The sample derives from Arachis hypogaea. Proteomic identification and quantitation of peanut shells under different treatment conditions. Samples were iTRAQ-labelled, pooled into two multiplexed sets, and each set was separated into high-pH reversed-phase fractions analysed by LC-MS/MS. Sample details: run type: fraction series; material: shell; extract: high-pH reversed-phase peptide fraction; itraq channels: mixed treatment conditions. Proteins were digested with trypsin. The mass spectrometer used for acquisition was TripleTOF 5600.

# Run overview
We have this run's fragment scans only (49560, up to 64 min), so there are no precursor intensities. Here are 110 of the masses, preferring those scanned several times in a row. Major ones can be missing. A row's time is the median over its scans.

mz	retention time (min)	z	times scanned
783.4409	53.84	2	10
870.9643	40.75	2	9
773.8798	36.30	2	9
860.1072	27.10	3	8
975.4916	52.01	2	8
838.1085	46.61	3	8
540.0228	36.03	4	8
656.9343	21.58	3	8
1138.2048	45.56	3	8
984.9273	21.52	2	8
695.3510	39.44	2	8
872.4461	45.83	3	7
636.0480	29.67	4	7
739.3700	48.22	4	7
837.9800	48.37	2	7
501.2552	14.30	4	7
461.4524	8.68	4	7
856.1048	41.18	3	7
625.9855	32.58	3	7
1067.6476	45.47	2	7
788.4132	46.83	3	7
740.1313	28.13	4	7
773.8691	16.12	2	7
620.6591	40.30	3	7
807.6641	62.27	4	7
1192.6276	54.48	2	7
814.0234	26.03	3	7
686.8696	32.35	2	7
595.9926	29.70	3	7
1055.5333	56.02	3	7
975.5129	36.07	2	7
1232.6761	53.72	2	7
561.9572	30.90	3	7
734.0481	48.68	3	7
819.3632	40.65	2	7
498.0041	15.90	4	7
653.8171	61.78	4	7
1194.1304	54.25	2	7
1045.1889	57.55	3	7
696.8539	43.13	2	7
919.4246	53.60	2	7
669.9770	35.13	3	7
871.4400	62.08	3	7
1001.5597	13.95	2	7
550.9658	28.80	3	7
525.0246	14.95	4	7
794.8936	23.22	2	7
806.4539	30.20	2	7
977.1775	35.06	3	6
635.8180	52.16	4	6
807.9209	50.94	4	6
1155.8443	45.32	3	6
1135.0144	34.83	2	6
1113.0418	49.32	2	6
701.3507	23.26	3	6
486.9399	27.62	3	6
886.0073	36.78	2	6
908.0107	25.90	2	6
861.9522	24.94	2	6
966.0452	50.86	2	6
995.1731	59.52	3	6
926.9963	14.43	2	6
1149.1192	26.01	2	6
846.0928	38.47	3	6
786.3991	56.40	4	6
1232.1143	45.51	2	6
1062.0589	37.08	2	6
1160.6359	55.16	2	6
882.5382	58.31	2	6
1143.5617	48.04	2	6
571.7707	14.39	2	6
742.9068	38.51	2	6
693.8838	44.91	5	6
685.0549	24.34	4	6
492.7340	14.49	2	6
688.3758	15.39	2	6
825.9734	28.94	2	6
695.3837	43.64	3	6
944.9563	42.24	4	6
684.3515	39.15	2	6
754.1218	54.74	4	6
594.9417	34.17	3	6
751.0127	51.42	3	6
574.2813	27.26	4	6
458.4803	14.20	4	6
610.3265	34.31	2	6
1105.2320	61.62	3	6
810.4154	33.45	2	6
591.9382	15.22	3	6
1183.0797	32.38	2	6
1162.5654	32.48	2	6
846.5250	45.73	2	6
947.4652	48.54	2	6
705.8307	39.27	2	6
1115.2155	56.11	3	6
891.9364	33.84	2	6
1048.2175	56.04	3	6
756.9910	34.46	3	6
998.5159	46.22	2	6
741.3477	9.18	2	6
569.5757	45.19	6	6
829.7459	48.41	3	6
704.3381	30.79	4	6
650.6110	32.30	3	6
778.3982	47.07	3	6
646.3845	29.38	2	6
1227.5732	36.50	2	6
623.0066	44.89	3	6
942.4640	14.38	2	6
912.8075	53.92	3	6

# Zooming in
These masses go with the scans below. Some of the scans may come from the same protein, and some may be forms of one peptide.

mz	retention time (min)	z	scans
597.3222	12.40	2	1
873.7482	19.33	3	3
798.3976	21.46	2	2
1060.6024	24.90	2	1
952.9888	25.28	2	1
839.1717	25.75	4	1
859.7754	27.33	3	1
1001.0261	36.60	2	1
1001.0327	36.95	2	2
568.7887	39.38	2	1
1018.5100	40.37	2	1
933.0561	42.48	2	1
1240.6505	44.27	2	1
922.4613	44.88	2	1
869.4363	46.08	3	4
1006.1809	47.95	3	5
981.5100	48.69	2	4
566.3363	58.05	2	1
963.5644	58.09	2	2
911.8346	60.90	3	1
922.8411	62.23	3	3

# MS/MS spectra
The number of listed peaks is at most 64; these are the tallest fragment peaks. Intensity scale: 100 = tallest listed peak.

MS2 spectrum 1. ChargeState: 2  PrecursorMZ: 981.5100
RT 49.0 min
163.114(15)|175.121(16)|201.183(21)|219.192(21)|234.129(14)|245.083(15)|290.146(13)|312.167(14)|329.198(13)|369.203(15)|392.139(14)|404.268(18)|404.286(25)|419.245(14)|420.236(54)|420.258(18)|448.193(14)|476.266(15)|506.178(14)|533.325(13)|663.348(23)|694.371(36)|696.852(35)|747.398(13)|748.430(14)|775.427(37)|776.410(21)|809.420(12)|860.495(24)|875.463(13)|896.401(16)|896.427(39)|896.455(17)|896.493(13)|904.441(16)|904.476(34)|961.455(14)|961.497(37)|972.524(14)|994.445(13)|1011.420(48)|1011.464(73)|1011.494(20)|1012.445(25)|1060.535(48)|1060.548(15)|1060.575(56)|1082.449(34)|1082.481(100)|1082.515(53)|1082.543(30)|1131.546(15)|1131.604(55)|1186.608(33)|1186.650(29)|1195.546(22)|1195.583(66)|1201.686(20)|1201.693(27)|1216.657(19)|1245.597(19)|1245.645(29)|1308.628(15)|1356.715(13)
Matched peaks: 175.121 [y1], 312.167 [y3-NH3], 329.198 [y3], 420.236 [b1], 663.348 [b3], 747.398 [y7], 748.430 [a4], 776.410 [b4], 860.495 [y8], 972.524 [precursor-H2O^2], 1186.608 [y11], 1356.715 [y13]
What it could be:
#1 (+304.21)-DWGIPNDLFGTLPGR	0.90
Source protein: Peroxiredoxin Q, chloroplastic (Ahy_B03g065230, A0A445A145)

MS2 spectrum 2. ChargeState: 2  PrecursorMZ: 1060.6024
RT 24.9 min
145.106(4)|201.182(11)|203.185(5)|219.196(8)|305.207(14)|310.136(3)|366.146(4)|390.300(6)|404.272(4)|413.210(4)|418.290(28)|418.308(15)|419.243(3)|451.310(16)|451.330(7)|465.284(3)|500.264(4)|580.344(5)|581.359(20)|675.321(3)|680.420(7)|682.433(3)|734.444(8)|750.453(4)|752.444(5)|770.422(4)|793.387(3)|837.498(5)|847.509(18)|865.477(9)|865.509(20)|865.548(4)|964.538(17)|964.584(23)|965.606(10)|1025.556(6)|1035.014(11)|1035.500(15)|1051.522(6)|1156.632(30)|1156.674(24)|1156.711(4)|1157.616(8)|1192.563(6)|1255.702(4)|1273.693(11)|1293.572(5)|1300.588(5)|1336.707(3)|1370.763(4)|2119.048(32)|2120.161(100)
Matched peaks: 305.207 [whole tag], 310.136 [int PPD], 390.300 [a1], 418.290 [b1], 451.310 [y1], 581.359 [b2], 680.420 [b3], 734.444 [y4], 770.422 [y12^2], 837.498 [a5], 847.509 [y5], 865.509 [b5], 964.584 [b6], 1156.632 [y8], 1157.616 [y8 M+1], 1255.702 [y9], 1273.693 [b9]
What it could be:
#1 (+304.21)-IYVANVPPDLPADK(+304.21)	0.99
Source protein: RRM domain-containing protein (Ahy_A03g014797, A0A445DYM4)

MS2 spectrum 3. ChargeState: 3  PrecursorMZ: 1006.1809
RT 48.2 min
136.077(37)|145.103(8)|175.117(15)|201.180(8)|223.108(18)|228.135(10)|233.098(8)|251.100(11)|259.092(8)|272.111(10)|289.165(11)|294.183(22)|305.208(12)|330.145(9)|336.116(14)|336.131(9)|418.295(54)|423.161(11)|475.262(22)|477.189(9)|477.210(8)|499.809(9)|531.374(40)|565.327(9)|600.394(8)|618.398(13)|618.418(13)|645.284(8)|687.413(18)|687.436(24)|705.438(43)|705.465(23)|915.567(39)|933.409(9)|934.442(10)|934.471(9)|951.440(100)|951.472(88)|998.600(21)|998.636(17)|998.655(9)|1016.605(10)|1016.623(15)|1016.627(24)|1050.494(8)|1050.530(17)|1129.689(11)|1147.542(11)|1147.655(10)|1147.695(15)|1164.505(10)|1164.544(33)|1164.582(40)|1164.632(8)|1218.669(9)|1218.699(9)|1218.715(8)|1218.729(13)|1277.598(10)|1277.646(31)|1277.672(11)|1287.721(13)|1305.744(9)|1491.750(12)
Matched peaks: 136.077 [imm. Y], 175.117 [y1], 223.108 [int SY-CO], 228.135 [int IN], 233.098 [int TM], 251.100 [int SY], 289.165 [y2], 305.208 [whole tag], 336.116 [int YGD], 418.295 [b1], 475.262 [y4], 531.374 [b2], 600.394 [b3-H2O], 618.418 [b3], 687.436 [b4-H2O], 705.438 [b4], 915.567 [b6], 933.409 [y8-H2O], 934.442 [y8-NH3], 951.440 [y8], 998.636 [b7-H2O], 1016.627 [b7], 1050.530 [y9], 1129.689 [b8-H2O], 1147.542 [y10-NH3], 1147.655 [b8], 1164.582 [y10], 1218.699 [b9], 1277.646 [y11], 1287.721 [b10-H2O], 1305.744 [b10], 1491.750 [y13]
What it could be:
#1 (+304.21)-IISSPLTMASYGDVINVPSYESVNR	0.99
Source protein: Complex III subunit II (Ahy_B08g094418, A0A444Y8T0)

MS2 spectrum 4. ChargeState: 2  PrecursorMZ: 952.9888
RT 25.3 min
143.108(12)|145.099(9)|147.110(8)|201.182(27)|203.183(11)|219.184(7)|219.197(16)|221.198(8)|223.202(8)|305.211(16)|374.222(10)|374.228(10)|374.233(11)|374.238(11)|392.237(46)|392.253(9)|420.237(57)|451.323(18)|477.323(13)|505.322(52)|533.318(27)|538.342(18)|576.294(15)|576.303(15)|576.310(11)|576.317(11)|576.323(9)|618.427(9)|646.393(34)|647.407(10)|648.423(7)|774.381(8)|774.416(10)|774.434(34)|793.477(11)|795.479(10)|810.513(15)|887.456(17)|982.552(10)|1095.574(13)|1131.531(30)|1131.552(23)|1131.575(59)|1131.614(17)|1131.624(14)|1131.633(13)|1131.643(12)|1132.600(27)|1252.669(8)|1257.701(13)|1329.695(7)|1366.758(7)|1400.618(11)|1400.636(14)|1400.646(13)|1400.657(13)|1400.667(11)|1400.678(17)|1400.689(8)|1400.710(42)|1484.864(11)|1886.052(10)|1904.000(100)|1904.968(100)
Matched peaks: 305.211 [whole tag], 505.322 [b2], 576.310 [y6], 774.434 [b5], 887.456 [y9], 1131.575 [y11], 1329.695 [b10], 1400.678 [y14]
What it could be:
#1 (+304.21)-SIPGDPFPVDGSVASR	0.90
Source protein: Protein TRIGALACTOSYLDIACYLGLYCEROL 4 (Ahy_B09g095966, A0A444XHJ4)

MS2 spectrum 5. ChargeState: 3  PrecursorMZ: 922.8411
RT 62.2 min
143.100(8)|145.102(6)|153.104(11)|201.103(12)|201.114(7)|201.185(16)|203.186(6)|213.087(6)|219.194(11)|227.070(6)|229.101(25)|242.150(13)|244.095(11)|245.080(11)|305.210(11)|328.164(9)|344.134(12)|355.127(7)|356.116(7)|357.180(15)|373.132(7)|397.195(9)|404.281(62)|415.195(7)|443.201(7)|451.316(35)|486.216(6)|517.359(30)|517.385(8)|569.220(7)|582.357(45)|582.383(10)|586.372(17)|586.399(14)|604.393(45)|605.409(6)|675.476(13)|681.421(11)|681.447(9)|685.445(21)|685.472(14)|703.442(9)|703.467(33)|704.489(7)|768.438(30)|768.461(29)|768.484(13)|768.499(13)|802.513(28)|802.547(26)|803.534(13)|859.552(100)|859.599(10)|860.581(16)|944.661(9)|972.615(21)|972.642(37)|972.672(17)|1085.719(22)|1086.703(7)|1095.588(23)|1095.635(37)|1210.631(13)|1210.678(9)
Matched peaks: 201.103 [int PM-CO], 213.087 [int DP], 227.070 [int DE-H2O], 229.101 [int PM], 242.150 [int LQ], 244.095 [int QD], 245.080 [int DE], 305.210 [whole tag], 328.164 [int PMV], 355.127 [int QDE-H2O], 357.180 [int LQD], 373.132 [int QDE], 404.281 [b1], 415.195 [int PMVS], 443.201 [int VDPM], 451.316 [y1], 486.216 [int LQDE], 517.359 [b2], 582.357 [y2], 586.399 [b3-H2O], 604.393 [b3], 675.476 [a4], 681.421 [y3], 685.445 [b4-H2O], 703.467 [b4], 768.461 [y4], 802.547 [b5], 859.552 [b6], 972.642 [b7], 1085.719 [b8], 1095.635 [y7], 1210.631 [y8]
What it could be:
#1 (+304.21)-VLSVVGLLQDEVDPMVSVMK(+304.21)	0.99
Source protein: AAA+ ATPase domain-containing protein (Ahy_A06g027839, A0A445CPZ1)

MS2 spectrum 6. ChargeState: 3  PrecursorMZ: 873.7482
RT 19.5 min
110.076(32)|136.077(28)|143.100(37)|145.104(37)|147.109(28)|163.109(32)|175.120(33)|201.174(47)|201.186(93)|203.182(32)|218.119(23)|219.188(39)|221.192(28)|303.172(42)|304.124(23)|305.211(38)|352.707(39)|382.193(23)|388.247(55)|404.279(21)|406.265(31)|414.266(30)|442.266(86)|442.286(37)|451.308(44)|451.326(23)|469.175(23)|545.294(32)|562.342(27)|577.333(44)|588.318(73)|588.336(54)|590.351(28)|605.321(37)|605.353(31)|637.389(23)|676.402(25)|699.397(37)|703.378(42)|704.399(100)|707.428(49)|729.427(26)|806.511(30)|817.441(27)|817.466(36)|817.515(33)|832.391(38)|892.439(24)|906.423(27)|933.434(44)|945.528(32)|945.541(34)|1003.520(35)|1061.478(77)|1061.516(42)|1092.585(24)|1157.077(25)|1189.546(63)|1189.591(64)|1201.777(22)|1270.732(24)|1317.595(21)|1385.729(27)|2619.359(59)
Matched peaks: 136.077 [imm. Y], 175.120 [y1], 303.172 [b2^2], 305.211 [whole tag], 352.707 [b3^2], 414.266 [a1], 442.266 [b1], 577.333 [a2], 588.318 [y4], 605.321 [b2], 676.402 [a3], 703.378 [y5], 704.399 [b3], 817.466 [b4], 832.391 [y6], 933.434 [y7], 945.541 [b5], 1061.516 [y9], 1189.546 [y11], 1317.595 [y12]
What it could be:
#1 (+304.21)-HYVIQAGDNQGAGATEDWNLR	0.99
Source protein: Peptidyl-prolyl cis-trans isomerase (Ahy_A09g041391, A0A445BCM2)

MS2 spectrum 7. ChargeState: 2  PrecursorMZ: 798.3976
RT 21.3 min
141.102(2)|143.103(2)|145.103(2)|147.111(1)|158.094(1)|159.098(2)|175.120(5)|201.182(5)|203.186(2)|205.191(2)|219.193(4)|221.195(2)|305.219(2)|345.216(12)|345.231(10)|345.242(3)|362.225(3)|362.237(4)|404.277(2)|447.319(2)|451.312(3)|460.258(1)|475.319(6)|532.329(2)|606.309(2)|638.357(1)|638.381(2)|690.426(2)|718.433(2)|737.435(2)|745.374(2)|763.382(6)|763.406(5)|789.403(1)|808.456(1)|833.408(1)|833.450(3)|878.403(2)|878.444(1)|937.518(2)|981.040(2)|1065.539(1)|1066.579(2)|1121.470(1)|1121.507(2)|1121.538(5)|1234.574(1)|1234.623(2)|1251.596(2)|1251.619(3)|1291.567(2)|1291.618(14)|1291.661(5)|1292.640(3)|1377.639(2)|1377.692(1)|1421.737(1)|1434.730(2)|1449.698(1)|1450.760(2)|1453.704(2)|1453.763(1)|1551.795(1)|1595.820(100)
Matched peaks: 158.094 [y1-NH3], 175.120 [y1], 305.219 [whole tag], 345.231 [y3], 362.237 [b1], 447.319 [a2], 460.258 [y4], 475.319 [b2], 532.329 [b3], 690.426 [a4], 718.433 [b4], 745.374 [y7-H2O], 763.406 [y7], 789.403 [precursor-H2O^2], 833.450 [b5], 878.403 [y8], 1121.507 [y10], 1234.623 [y11], 1251.619 [b9], 1421.737 [b11]
What it could be:
#1 (+304.21)-GLGWDTTTDGLR	0.99
Source protein: RRM domain-containing protein (Ahy_A03g014797, A0A445DYM4)

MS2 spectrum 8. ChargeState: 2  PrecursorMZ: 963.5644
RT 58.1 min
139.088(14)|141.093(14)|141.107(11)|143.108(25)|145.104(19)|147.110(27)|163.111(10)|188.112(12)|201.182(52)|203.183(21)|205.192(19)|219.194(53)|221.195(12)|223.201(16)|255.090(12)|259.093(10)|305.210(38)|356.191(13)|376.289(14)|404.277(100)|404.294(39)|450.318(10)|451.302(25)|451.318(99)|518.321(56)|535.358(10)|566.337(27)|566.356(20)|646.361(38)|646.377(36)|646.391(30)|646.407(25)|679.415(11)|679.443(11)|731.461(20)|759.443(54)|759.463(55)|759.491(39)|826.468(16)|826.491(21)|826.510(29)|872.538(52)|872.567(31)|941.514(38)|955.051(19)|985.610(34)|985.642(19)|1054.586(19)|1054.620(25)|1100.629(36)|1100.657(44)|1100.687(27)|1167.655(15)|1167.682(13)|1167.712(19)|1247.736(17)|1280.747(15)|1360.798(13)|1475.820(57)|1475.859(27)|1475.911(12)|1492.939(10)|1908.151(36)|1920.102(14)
Matched peaks: 305.210 [whole tag], 356.191 [int NQL], 376.289 [a1], 404.277 [b1], 451.318 [y1], 518.321 [b2], 566.337 [y2], 646.377 [b3], 679.443 [y3], 731.461 [a4], 759.463 [b4], 826.491 [y4], 872.538 [b5], 941.514 [y5], 955.051 [precursor-NH3^2], 985.642 [b6], 1054.620 [y6], 1100.657 [b7], 1167.682 [y7], 1247.736 [b8], 1280.747 [y8], 1360.798 [b9], 1475.859 [b10]
What it could be:
#1 (+304.21)-VNQLIIDFLDK(+304.21)	0.99
Source protein: AB hydrolase-1 domain-containing protein (Ahy_B03g066876, A0A445A5E1)

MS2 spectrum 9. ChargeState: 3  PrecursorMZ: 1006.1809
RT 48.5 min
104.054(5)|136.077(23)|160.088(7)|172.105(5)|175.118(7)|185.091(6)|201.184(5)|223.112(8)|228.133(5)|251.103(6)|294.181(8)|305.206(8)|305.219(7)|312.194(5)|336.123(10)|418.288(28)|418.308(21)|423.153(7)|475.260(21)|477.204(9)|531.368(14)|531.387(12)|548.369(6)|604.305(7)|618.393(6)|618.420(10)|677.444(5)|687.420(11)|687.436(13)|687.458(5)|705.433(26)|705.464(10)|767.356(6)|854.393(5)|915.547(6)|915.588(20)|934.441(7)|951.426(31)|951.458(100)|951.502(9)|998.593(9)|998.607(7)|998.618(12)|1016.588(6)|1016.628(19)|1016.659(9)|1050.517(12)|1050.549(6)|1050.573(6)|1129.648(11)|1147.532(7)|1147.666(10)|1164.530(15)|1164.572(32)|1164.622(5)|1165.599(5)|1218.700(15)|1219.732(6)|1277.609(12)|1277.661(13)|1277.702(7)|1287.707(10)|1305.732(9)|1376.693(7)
The same precursor as scan 3 and at about the same time. Recurring here: that scan's b9, b10, y1, y4, y8, y9, y10 and y11.
Matched peaks: 104.054 [imm. M], 136.077 [imm. Y], 175.118 [y1], 185.091 [int SP], 228.133 [int IN], 251.103 [int SY], 294.181 [int PLT-H2O], 305.206 [whole tag], 312.194 [int PLT], 336.123 [int YGD], 418.288 [b1], 423.153 [int SYGD], 475.260 [y4], 531.387 [b2], 604.305 [y5], 618.420 [b3], 677.444 [a4], 687.436 [b4-H2O], 705.433 [b4], 767.356 [y6], 854.393 [y7], 915.588 [b6], 934.441 [y8-NH3], 951.458 [y8], 998.618 [b7-H2O], 1016.628 [b7], 1050.517 [y9], 1129.648 [b8-H2O], 1147.532 [y10-NH3], 1147.666 [b8], 1164.572 [y10], 1218.700 [b9], 1277.661 [y11], 1287.707 [b10-H2O], 1305.732 [b10], 1376.693 [y12]
What it could be:
#1 (+304.21)-IISSPLTMASYGDVINVPSYESVNR	0.99
Source protein: Complex III subunit II (Ahy_B08g094418, A0A444Y8T0)

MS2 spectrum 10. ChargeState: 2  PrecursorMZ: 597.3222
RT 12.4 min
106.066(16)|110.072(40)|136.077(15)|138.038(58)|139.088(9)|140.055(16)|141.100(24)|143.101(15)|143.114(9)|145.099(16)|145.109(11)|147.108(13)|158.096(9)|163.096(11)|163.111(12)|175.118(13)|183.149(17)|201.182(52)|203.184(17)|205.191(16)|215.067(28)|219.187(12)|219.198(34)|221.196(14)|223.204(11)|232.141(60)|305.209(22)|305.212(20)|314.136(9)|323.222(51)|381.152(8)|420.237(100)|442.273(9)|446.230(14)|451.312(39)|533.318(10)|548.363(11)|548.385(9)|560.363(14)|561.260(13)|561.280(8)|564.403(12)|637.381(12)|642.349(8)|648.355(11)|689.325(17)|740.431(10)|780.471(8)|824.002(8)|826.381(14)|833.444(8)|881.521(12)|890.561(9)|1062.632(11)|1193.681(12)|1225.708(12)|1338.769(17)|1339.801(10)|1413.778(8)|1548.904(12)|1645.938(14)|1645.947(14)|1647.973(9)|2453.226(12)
Matched peaks: no assignments
What it could be: none found

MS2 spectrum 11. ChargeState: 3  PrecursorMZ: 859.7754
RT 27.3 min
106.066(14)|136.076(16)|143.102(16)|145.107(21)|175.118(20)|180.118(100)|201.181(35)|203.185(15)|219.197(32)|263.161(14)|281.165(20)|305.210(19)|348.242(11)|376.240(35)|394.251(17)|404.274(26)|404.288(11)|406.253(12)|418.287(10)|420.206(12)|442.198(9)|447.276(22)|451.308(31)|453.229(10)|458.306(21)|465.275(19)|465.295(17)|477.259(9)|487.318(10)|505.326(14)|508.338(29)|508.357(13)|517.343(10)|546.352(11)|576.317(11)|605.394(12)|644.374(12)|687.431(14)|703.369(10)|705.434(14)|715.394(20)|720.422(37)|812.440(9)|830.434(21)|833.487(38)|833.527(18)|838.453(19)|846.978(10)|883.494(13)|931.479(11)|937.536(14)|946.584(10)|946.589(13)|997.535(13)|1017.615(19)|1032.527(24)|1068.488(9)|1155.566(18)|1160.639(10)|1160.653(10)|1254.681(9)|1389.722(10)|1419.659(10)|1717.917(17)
Matched peaks: 175.118 [y1], 180.118 [y3^2], 305.210 [whole tag], 404.288 [b1], 458.306 [y4], 487.318 [b2-H2O], 505.326 [b2], 644.374 [y6], 687.431 [b4-H2O], 705.434 [b4], 715.394 [y7], 812.440 [y8-H2O], 830.434 [y8], 833.487 [b5], 931.479 [y9], 946.589 [b6], 1017.615 [b7], 1032.527 [y10]
What it could be:
#1 (+304.21)-VTVTQLAAAGNSGATTN(+0.98)AADVALR	0.98
Source protein: RRM domain-containing protein (Ahy_A03g014797, A0A445DYM4)

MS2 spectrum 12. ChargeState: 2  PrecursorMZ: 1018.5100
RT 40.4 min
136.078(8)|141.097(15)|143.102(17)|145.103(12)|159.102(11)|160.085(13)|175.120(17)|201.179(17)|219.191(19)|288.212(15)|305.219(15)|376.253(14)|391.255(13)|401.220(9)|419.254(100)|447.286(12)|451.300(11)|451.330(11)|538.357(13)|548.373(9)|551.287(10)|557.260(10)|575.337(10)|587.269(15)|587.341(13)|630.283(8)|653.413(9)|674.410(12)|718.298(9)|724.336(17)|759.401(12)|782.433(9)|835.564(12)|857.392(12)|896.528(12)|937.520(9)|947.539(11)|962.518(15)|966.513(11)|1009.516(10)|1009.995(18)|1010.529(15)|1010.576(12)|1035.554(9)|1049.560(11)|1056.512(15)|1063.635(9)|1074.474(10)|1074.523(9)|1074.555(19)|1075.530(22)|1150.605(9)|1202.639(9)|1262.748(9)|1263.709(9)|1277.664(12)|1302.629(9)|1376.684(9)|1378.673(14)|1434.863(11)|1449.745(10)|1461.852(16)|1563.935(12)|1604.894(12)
Matched peaks: 175.120 [y1], 288.212 [y2], 391.255 [a1], 419.254 [b1], 587.341 [b3], 759.401 [y6], 962.518 [b6], 1009.516 [precursor-H2O^2], 1009.995 [precursor-NH3^2], 1056.512 [y8-H2O], 1074.523 [y8], 1277.664 [b8], 1302.629 [y10], 1376.684 [b9], 1449.745 [y11]
What it could be:
#1 (+304.21)-NPAFLDWEVNEELR	0.99
Source protein: Complex III subunit II (Ahy_B08g094418, A0A444Y8T0)

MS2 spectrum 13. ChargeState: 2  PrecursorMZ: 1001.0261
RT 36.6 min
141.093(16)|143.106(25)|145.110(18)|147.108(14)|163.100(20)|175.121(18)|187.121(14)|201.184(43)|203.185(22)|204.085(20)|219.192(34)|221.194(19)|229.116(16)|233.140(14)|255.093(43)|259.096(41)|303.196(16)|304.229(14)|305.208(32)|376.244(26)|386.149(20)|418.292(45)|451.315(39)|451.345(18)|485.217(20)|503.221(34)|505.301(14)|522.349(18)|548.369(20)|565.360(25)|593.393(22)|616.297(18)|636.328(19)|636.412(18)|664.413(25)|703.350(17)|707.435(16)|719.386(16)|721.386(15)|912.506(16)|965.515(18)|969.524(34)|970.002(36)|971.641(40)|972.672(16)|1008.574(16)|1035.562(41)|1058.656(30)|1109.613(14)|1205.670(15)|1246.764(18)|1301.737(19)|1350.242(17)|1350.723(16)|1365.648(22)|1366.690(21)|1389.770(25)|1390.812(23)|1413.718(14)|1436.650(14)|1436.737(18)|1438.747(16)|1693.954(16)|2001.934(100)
Matched peaks: 175.121 [y1], 305.208 [whole tag], 418.292 [b1], 565.360 [b2], 636.412 [b3], 707.435 [b4], 1035.562 [y9], 1205.670 [b10-H2O], 1365.648 [y13], 1436.737 [b12]
What it could be:
#1 (+304.21)-LFAAGSDSGIVNIYNR	0.90
Source protein: U3 small nucleolar RNA-associated protein 18 homolog (Ahy_A07g033345, A0A445C8Z0)

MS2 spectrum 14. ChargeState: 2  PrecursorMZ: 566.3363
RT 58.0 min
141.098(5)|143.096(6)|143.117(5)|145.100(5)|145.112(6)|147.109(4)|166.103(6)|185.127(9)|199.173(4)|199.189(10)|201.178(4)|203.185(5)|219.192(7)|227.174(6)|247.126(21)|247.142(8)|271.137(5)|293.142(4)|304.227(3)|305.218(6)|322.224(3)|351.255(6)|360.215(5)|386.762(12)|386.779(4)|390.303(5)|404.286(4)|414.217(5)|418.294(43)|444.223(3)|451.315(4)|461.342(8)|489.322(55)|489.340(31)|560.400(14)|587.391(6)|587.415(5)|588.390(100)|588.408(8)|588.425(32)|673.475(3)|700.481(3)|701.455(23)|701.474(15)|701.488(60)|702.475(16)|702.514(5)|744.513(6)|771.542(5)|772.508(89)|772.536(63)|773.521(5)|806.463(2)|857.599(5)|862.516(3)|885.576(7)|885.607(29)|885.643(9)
Matched peaks: no assignments
What it could be: no reliable match

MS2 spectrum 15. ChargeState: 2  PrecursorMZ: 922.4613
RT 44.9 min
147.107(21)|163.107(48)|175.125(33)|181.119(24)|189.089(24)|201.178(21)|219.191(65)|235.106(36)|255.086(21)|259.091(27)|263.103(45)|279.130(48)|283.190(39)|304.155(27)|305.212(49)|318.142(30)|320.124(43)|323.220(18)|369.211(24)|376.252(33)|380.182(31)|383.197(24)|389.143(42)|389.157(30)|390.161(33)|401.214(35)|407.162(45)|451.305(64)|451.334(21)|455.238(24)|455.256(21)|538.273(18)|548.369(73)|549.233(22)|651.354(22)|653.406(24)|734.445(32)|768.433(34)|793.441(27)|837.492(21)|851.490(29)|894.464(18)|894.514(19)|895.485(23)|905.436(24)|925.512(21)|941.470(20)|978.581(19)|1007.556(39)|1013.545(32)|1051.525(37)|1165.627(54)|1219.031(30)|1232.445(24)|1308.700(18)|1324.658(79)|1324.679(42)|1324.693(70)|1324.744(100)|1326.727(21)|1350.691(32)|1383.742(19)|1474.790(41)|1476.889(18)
Matched peaks: 175.125 [y1], 235.106 [a2], 263.103 [b2], 304.155 [y2], 318.142 [int PGY], 320.124 [b3], 383.197 [y3-H2O], 389.143 [b4-H2O], 401.214 [y3], 407.162 [b4], 538.273 [y4], 651.354 [y5], 793.441 [y7], 894.464 [y8], 1007.556 [y9], 1051.525 [b10], 1324.693 [y12]
What it could be:
#1 DFGSIPGYLTAALHPER	0.99
Source protein: AB hydrolase-1 domain-containing protein (Ahy_B03g066876, A0A445A5E1)

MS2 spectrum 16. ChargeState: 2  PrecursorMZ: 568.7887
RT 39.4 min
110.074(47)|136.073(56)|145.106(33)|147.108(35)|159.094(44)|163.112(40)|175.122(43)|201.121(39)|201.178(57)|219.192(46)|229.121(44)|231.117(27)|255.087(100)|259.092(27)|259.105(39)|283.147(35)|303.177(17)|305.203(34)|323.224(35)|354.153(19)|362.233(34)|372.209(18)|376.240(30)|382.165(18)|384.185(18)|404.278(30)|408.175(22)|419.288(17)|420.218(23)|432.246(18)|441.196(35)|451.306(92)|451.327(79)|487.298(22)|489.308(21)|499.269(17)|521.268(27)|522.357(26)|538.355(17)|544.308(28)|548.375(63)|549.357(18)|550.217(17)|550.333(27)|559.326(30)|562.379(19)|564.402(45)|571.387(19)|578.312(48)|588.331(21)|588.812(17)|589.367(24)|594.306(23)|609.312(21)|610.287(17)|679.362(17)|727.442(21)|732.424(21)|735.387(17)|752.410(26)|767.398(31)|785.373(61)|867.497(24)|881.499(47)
Matched peaks: no assignments
What it could be: unknown

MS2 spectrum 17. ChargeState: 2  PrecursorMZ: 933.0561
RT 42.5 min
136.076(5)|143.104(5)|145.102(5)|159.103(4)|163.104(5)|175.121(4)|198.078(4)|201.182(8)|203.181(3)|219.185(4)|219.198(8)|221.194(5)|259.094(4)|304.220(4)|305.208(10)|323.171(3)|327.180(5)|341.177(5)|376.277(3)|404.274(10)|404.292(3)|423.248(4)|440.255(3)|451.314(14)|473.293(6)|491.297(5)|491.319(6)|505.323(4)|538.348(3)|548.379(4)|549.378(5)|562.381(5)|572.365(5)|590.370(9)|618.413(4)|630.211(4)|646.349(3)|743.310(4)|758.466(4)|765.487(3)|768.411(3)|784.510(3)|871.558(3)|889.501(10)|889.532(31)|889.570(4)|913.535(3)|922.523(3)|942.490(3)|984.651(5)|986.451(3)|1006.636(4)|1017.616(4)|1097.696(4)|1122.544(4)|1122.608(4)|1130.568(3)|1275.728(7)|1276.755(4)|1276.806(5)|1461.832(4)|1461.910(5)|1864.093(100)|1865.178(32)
Matched peaks: 305.208 [whole tag], 376.277 [a1], 404.274 [b1], 451.314 [y1], 473.293 [b2-H2O], 491.319 [b2], 562.381 [a3], 572.365 [b3-H2O], 590.370 [b3], 758.466 [b5], 768.411 [y4], 871.558 [b6], 984.651 [b7], 1097.696 [b8], 1275.728 [y9], 1461.832 [y11]
What it could be:
#1 (+304.21)-VSVPALLIMGEK(+304.21)	0.99
Source protein: AB hydrolase-1 domain-containing protein (Ahy_B03g066876, A0A445A5E1)

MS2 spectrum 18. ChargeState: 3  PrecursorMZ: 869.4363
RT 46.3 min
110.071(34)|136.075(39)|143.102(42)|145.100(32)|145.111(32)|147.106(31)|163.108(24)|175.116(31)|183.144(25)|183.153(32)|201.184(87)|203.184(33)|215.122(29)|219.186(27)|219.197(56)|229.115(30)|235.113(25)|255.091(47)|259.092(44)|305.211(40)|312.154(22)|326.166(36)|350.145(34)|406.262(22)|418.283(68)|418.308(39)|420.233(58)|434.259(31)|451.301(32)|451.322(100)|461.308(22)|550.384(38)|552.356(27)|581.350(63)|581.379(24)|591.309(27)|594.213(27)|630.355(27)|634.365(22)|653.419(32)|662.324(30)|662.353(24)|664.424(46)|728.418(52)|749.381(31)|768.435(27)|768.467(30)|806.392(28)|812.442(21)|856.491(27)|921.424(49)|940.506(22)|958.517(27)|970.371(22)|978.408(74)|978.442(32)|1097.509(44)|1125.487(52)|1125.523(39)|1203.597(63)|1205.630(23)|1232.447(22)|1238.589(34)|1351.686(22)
Matched peaks: 305.211 [whole tag], 406.262 [y4^2], 420.233 [b1], 451.322 [y1], 550.384 [y2], 591.309 [b3], 662.353 [b4], 664.424 [y3], 749.381 [b5], 806.392 [b6], 921.424 [b7], 940.506 [y5], 978.442 [b8], 1097.509 [a9], 1125.523 [b9], 1238.589 [b10], 1351.686 [b11]
What it could be:
#1 (+304.21)-DGNASGN(+0.98)GFLLLDSEFNVK(+304.21)	0.99
Source protein: Selenium-binding protein (Ahy_B03g068764, A0A445AAR7)

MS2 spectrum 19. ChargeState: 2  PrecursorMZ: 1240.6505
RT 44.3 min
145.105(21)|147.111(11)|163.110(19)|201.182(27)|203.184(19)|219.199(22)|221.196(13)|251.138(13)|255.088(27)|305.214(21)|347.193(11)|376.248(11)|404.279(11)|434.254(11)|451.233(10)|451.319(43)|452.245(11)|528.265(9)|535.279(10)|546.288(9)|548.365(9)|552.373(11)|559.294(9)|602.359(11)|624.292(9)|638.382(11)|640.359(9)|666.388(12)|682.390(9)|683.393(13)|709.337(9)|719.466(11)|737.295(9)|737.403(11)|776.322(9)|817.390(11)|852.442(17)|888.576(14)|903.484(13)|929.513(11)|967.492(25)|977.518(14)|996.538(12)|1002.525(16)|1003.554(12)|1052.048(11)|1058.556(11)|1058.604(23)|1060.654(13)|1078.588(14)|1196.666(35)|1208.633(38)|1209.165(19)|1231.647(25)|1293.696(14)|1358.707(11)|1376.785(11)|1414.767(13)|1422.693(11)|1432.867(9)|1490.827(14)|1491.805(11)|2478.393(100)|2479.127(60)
Matched peaks: 305.214 [whole tag], 451.319 [y1], 452.245 [b1], 535.279 [b2-H2O], 552.373 [y2], 638.382 [a3], 666.388 [b3], 683.393 [y3], 737.403 [b4], 852.442 [b5], 903.484 [b6-CH4SO], 929.513 [y5], 967.492 [b6], 1058.604 [y6], 1208.633 [precursor-CH4SO^2], 1231.647 [precursor-H2O^2], 1293.696 [b9], 1358.707 [b10-CH4SO], 1414.767 [y9], 1422.693 [b10]
What it could be:
#1 (+304.21)-M(+15.99)TLADDVNLEEFVMTK(+304.21)	0.99
Source protein: AAA+ ATPase domain-containing protein (Ahy_A06g027839, A0A445CPZ1)

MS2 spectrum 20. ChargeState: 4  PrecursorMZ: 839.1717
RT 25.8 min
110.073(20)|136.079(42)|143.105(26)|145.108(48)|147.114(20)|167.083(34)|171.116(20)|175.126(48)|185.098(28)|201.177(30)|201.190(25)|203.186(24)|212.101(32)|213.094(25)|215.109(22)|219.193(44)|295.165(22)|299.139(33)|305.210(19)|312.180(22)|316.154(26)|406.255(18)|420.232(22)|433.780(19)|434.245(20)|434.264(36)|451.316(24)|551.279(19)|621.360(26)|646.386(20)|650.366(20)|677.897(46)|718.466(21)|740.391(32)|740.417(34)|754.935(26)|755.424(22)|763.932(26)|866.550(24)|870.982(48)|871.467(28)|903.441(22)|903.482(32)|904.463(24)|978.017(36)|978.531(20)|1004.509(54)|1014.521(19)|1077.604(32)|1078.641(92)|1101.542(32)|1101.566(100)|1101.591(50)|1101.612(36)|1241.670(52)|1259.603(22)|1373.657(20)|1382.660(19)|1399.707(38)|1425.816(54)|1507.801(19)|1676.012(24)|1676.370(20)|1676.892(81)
Matched peaks: 110.073 [imm. H], 175.126 [y1], 212.101 [int PN], 299.139 [int PNS], 305.210 [whole tag], 312.180 [y2], 316.154 [int TVD], 406.255 [a1], 433.780 [b2^2], 434.264 [b1], 551.279 [y9^2], 621.360 [b5^2], 677.897 [b6^2], 740.417 [y6], 754.935 [b8-H2O^2], 755.424 [b8-NH3^2], 763.932 [b8^2], 866.550 [b2], 870.982 [b10^2], 903.482 [y7], 978.017 [b12^2], 978.531 [b12^2 M+1], 1004.509 [y8], 1078.641 [b4], 1101.566 [y9], 1241.670 [b5], 1382.660 [y12-NH3], 1399.707 [y12], 1425.816 [b7]
What it could be:
#1 (+304.21)-EK(+304.21)PDYLATVDVDPNSPTYSEVIHR	0.99
Source protein: Selenium-binding protein (Ahy_B03g068764, A0A445AAR7)

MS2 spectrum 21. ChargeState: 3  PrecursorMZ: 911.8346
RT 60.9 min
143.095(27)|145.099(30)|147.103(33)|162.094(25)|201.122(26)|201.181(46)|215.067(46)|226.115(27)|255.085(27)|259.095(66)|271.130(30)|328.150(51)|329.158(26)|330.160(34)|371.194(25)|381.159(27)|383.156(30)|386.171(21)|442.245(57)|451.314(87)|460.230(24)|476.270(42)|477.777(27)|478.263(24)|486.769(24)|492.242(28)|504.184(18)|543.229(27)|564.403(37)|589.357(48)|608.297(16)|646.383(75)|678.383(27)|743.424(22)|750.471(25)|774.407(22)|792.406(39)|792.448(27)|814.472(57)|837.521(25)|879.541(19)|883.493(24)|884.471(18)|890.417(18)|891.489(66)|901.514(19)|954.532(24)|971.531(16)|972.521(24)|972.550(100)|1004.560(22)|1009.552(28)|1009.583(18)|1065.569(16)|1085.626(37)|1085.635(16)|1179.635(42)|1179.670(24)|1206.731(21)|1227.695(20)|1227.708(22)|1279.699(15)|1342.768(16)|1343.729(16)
Matched peaks: 226.115 [int GPA], 371.194 [int LAAD], 451.314 [y1], 476.270 [b2], 564.403 [y2], 589.357 [b3], 646.383 [b4], 743.424 [b5], 750.471 [y3], 814.472 [b6], 837.521 [y4], 883.493 [b7-H2O], 884.471 [b7-NH3], 901.514 [b7], 954.532 [b8-H2O], 972.550 [b8], 1009.552 [y6], 1085.626 [b9], 1179.670 [y8], 1227.695 [b11], 1342.768 [b12]
What it could be:
#1 (+304.21)-GNLGPASALAADIVGIGDSWLK(+304.21)	0.99
Source protein: Uncharacterized protein (Ahy_B10g100315, A0A444WWA2)

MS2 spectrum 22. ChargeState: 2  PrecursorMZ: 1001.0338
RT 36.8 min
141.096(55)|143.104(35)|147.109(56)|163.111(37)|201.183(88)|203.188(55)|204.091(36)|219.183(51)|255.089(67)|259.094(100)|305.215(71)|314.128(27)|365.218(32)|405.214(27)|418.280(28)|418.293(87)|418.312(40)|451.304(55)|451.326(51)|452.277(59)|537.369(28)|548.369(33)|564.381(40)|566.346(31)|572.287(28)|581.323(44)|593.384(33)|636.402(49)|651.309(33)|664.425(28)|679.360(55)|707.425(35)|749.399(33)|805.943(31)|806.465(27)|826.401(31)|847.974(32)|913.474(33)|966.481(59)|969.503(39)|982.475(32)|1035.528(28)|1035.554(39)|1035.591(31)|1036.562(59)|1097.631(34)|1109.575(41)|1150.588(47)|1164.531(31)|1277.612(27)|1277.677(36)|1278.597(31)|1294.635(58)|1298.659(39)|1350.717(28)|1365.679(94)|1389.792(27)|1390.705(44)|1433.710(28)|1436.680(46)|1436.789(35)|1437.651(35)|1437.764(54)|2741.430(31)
The same precursor as scan 13 and at about the same time. Shared peaks include that scan's b1, b3, b4 and y9.
Matched peaks: 305.215 [whole tag], 418.293 [b1], 537.369 [a2], 636.402 [b3], 679.360 [y5], 707.425 [b4], 966.481 [b7], 1035.554 [y9], 1150.588 [y10], 1277.612 [y12-NH3], 1278.597 [y12-NH3 M+1], 1294.635 [y12], 1365.679 [y13], 1436.680 [y14], 1436.789 [b12]
What it could be:
#1 (+304.21)-LFAAGSDSGIVNIYNR	0.99
Source protein: U3 small nucleolar RNA-associated protein 18 homolog (Ahy_A07g033345, A0A445C8Z0)

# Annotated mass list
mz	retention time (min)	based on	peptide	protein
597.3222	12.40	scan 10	unknown	-
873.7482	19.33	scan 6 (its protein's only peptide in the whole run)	(+304.21)-HYVIQAGDNQGAGATEDWNLR	Peptidyl-prolyl cis-trans isomerase (A0A445BCM2) (rests on one peptide)
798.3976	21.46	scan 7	(+304.21)-GLGWDTTTDGLR	RRM domain-containing protein (A0A445DYM4)
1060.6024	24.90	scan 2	(+304.21)-IYVANVPPDLPADK(+304.21)	RRM domain-containing protein (A0A445DYM4)
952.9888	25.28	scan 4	(+304.21)-SIPGDPFPVDGSVASR	Protein TRIGALACTOSYLDIACYLGLYCEROL 4 (A0A444XHJ4)
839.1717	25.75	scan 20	(+304.21)-EK(+304.21)PDYLATVDVDPNSPTYSEVIHR	Selenium-binding protein (A0A445AAR7)
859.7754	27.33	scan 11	(+304.21)-VTVTQLAAAGNSGATTN(+0.98)AADVALR	RRM domain-containing protein (A0A445DYM4)
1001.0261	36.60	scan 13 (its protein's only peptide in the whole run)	(+304.21)-LFAAGSDSGIVNIYNR	U3 small nucleolar RNA-associated protein 18 homolog (A0A445C8Z0) (rests on one peptide)
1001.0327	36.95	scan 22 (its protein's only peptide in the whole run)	(+304.21)-LFAAGSDSGIVNIYNR	U3 small nucleolar RNA-associated protein 18 homolog (A0A445C8Z0) (rests on one peptide)
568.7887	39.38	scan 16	unknown	-
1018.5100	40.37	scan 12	(+304.21)-NPAFLDWEVNEELR	Complex III subunit II (A0A444Y8T0)
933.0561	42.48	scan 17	(+304.21)-VSVPALLIMGEK(+304.21)	AB hydrolase-1 domain-containing protein (A0A445A5E1)
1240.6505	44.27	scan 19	(+304.21)-M(+15.99)TLADDVNLEEFVMTK(+304.21)	AAA+ ATPase domain-containing protein (A0A445CPZ1)
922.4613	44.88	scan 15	DFGSIPGYLTAALHPER	AB hydrolase-1 domain-containing protein (A0A445A5E1)
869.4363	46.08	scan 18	(+304.21)-DGNASGN(+0.98)GFLLLDSEFNVK(+304.21)	Selenium-binding protein (A0A445AAR7)
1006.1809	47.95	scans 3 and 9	(+304.21)-IISSPLTMASYGDVINVPSYESVNR	Complex III subunit II (A0A444Y8T0)
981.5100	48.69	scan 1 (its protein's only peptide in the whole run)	(+304.21)-DWGIPNDLFGTLPGR	Peroxiredoxin Q, chloroplastic (A0A445A145) (rests on one peptide)
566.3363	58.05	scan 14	unknown	-
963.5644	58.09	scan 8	(+304.21)-VNQLIIDFLDK(+304.21)	AB hydrolase-1 domain-containing protein (A0A445A5E1)
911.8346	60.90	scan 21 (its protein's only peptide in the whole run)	(+304.21)-GNLGPASALAADIVGIGDSWLK(+304.21)	Uncharacterized protein (A0A444WWA2) (rests on one peptide)
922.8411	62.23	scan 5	(+304.21)-VLSVVGLLQDEVDPMVSVMK(+304.21)	AAA+ ATPase domain-containing protein (A0A445CPZ1)

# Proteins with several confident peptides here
- Scans 2, 7 and 11: 3 peptides of RRM domain-containing protein (Ahy_A03g014797, A0A445DYM4). These scans cover residues 84-95, 147-170 and 172-185 of its 464 residues.
- Scans 3, 9 and 12: 2 peptides of Complex III subunit II (Ahy_B08g094418, A0A444Y8T0). These scans cover residues 1217-1230 and 1512-1536 of its 1541 residues.
- Scans 5 and 19: 2 peptides of AAA+ ATPase domain-containing protein (Ahy_A06g027839, A0A445CPZ1). These scans cover residues 162-181 and 378-393 of its 446 residues.
- Scans 8, 15 and 17: 3 peptides of AB hydrolase-1 domain-containing protein (Ahy_B03g066876, A0A445A5E1). These scans cover residues 102-118, 244-255 and 300-310 of its 921 residues.
- Scans 18 and 20: 2 peptides of Selenium-binding protein (Ahy_B03g068764, A0A445AAR7). These scans cover residues 60-83 and 177-195 of its 494 residues.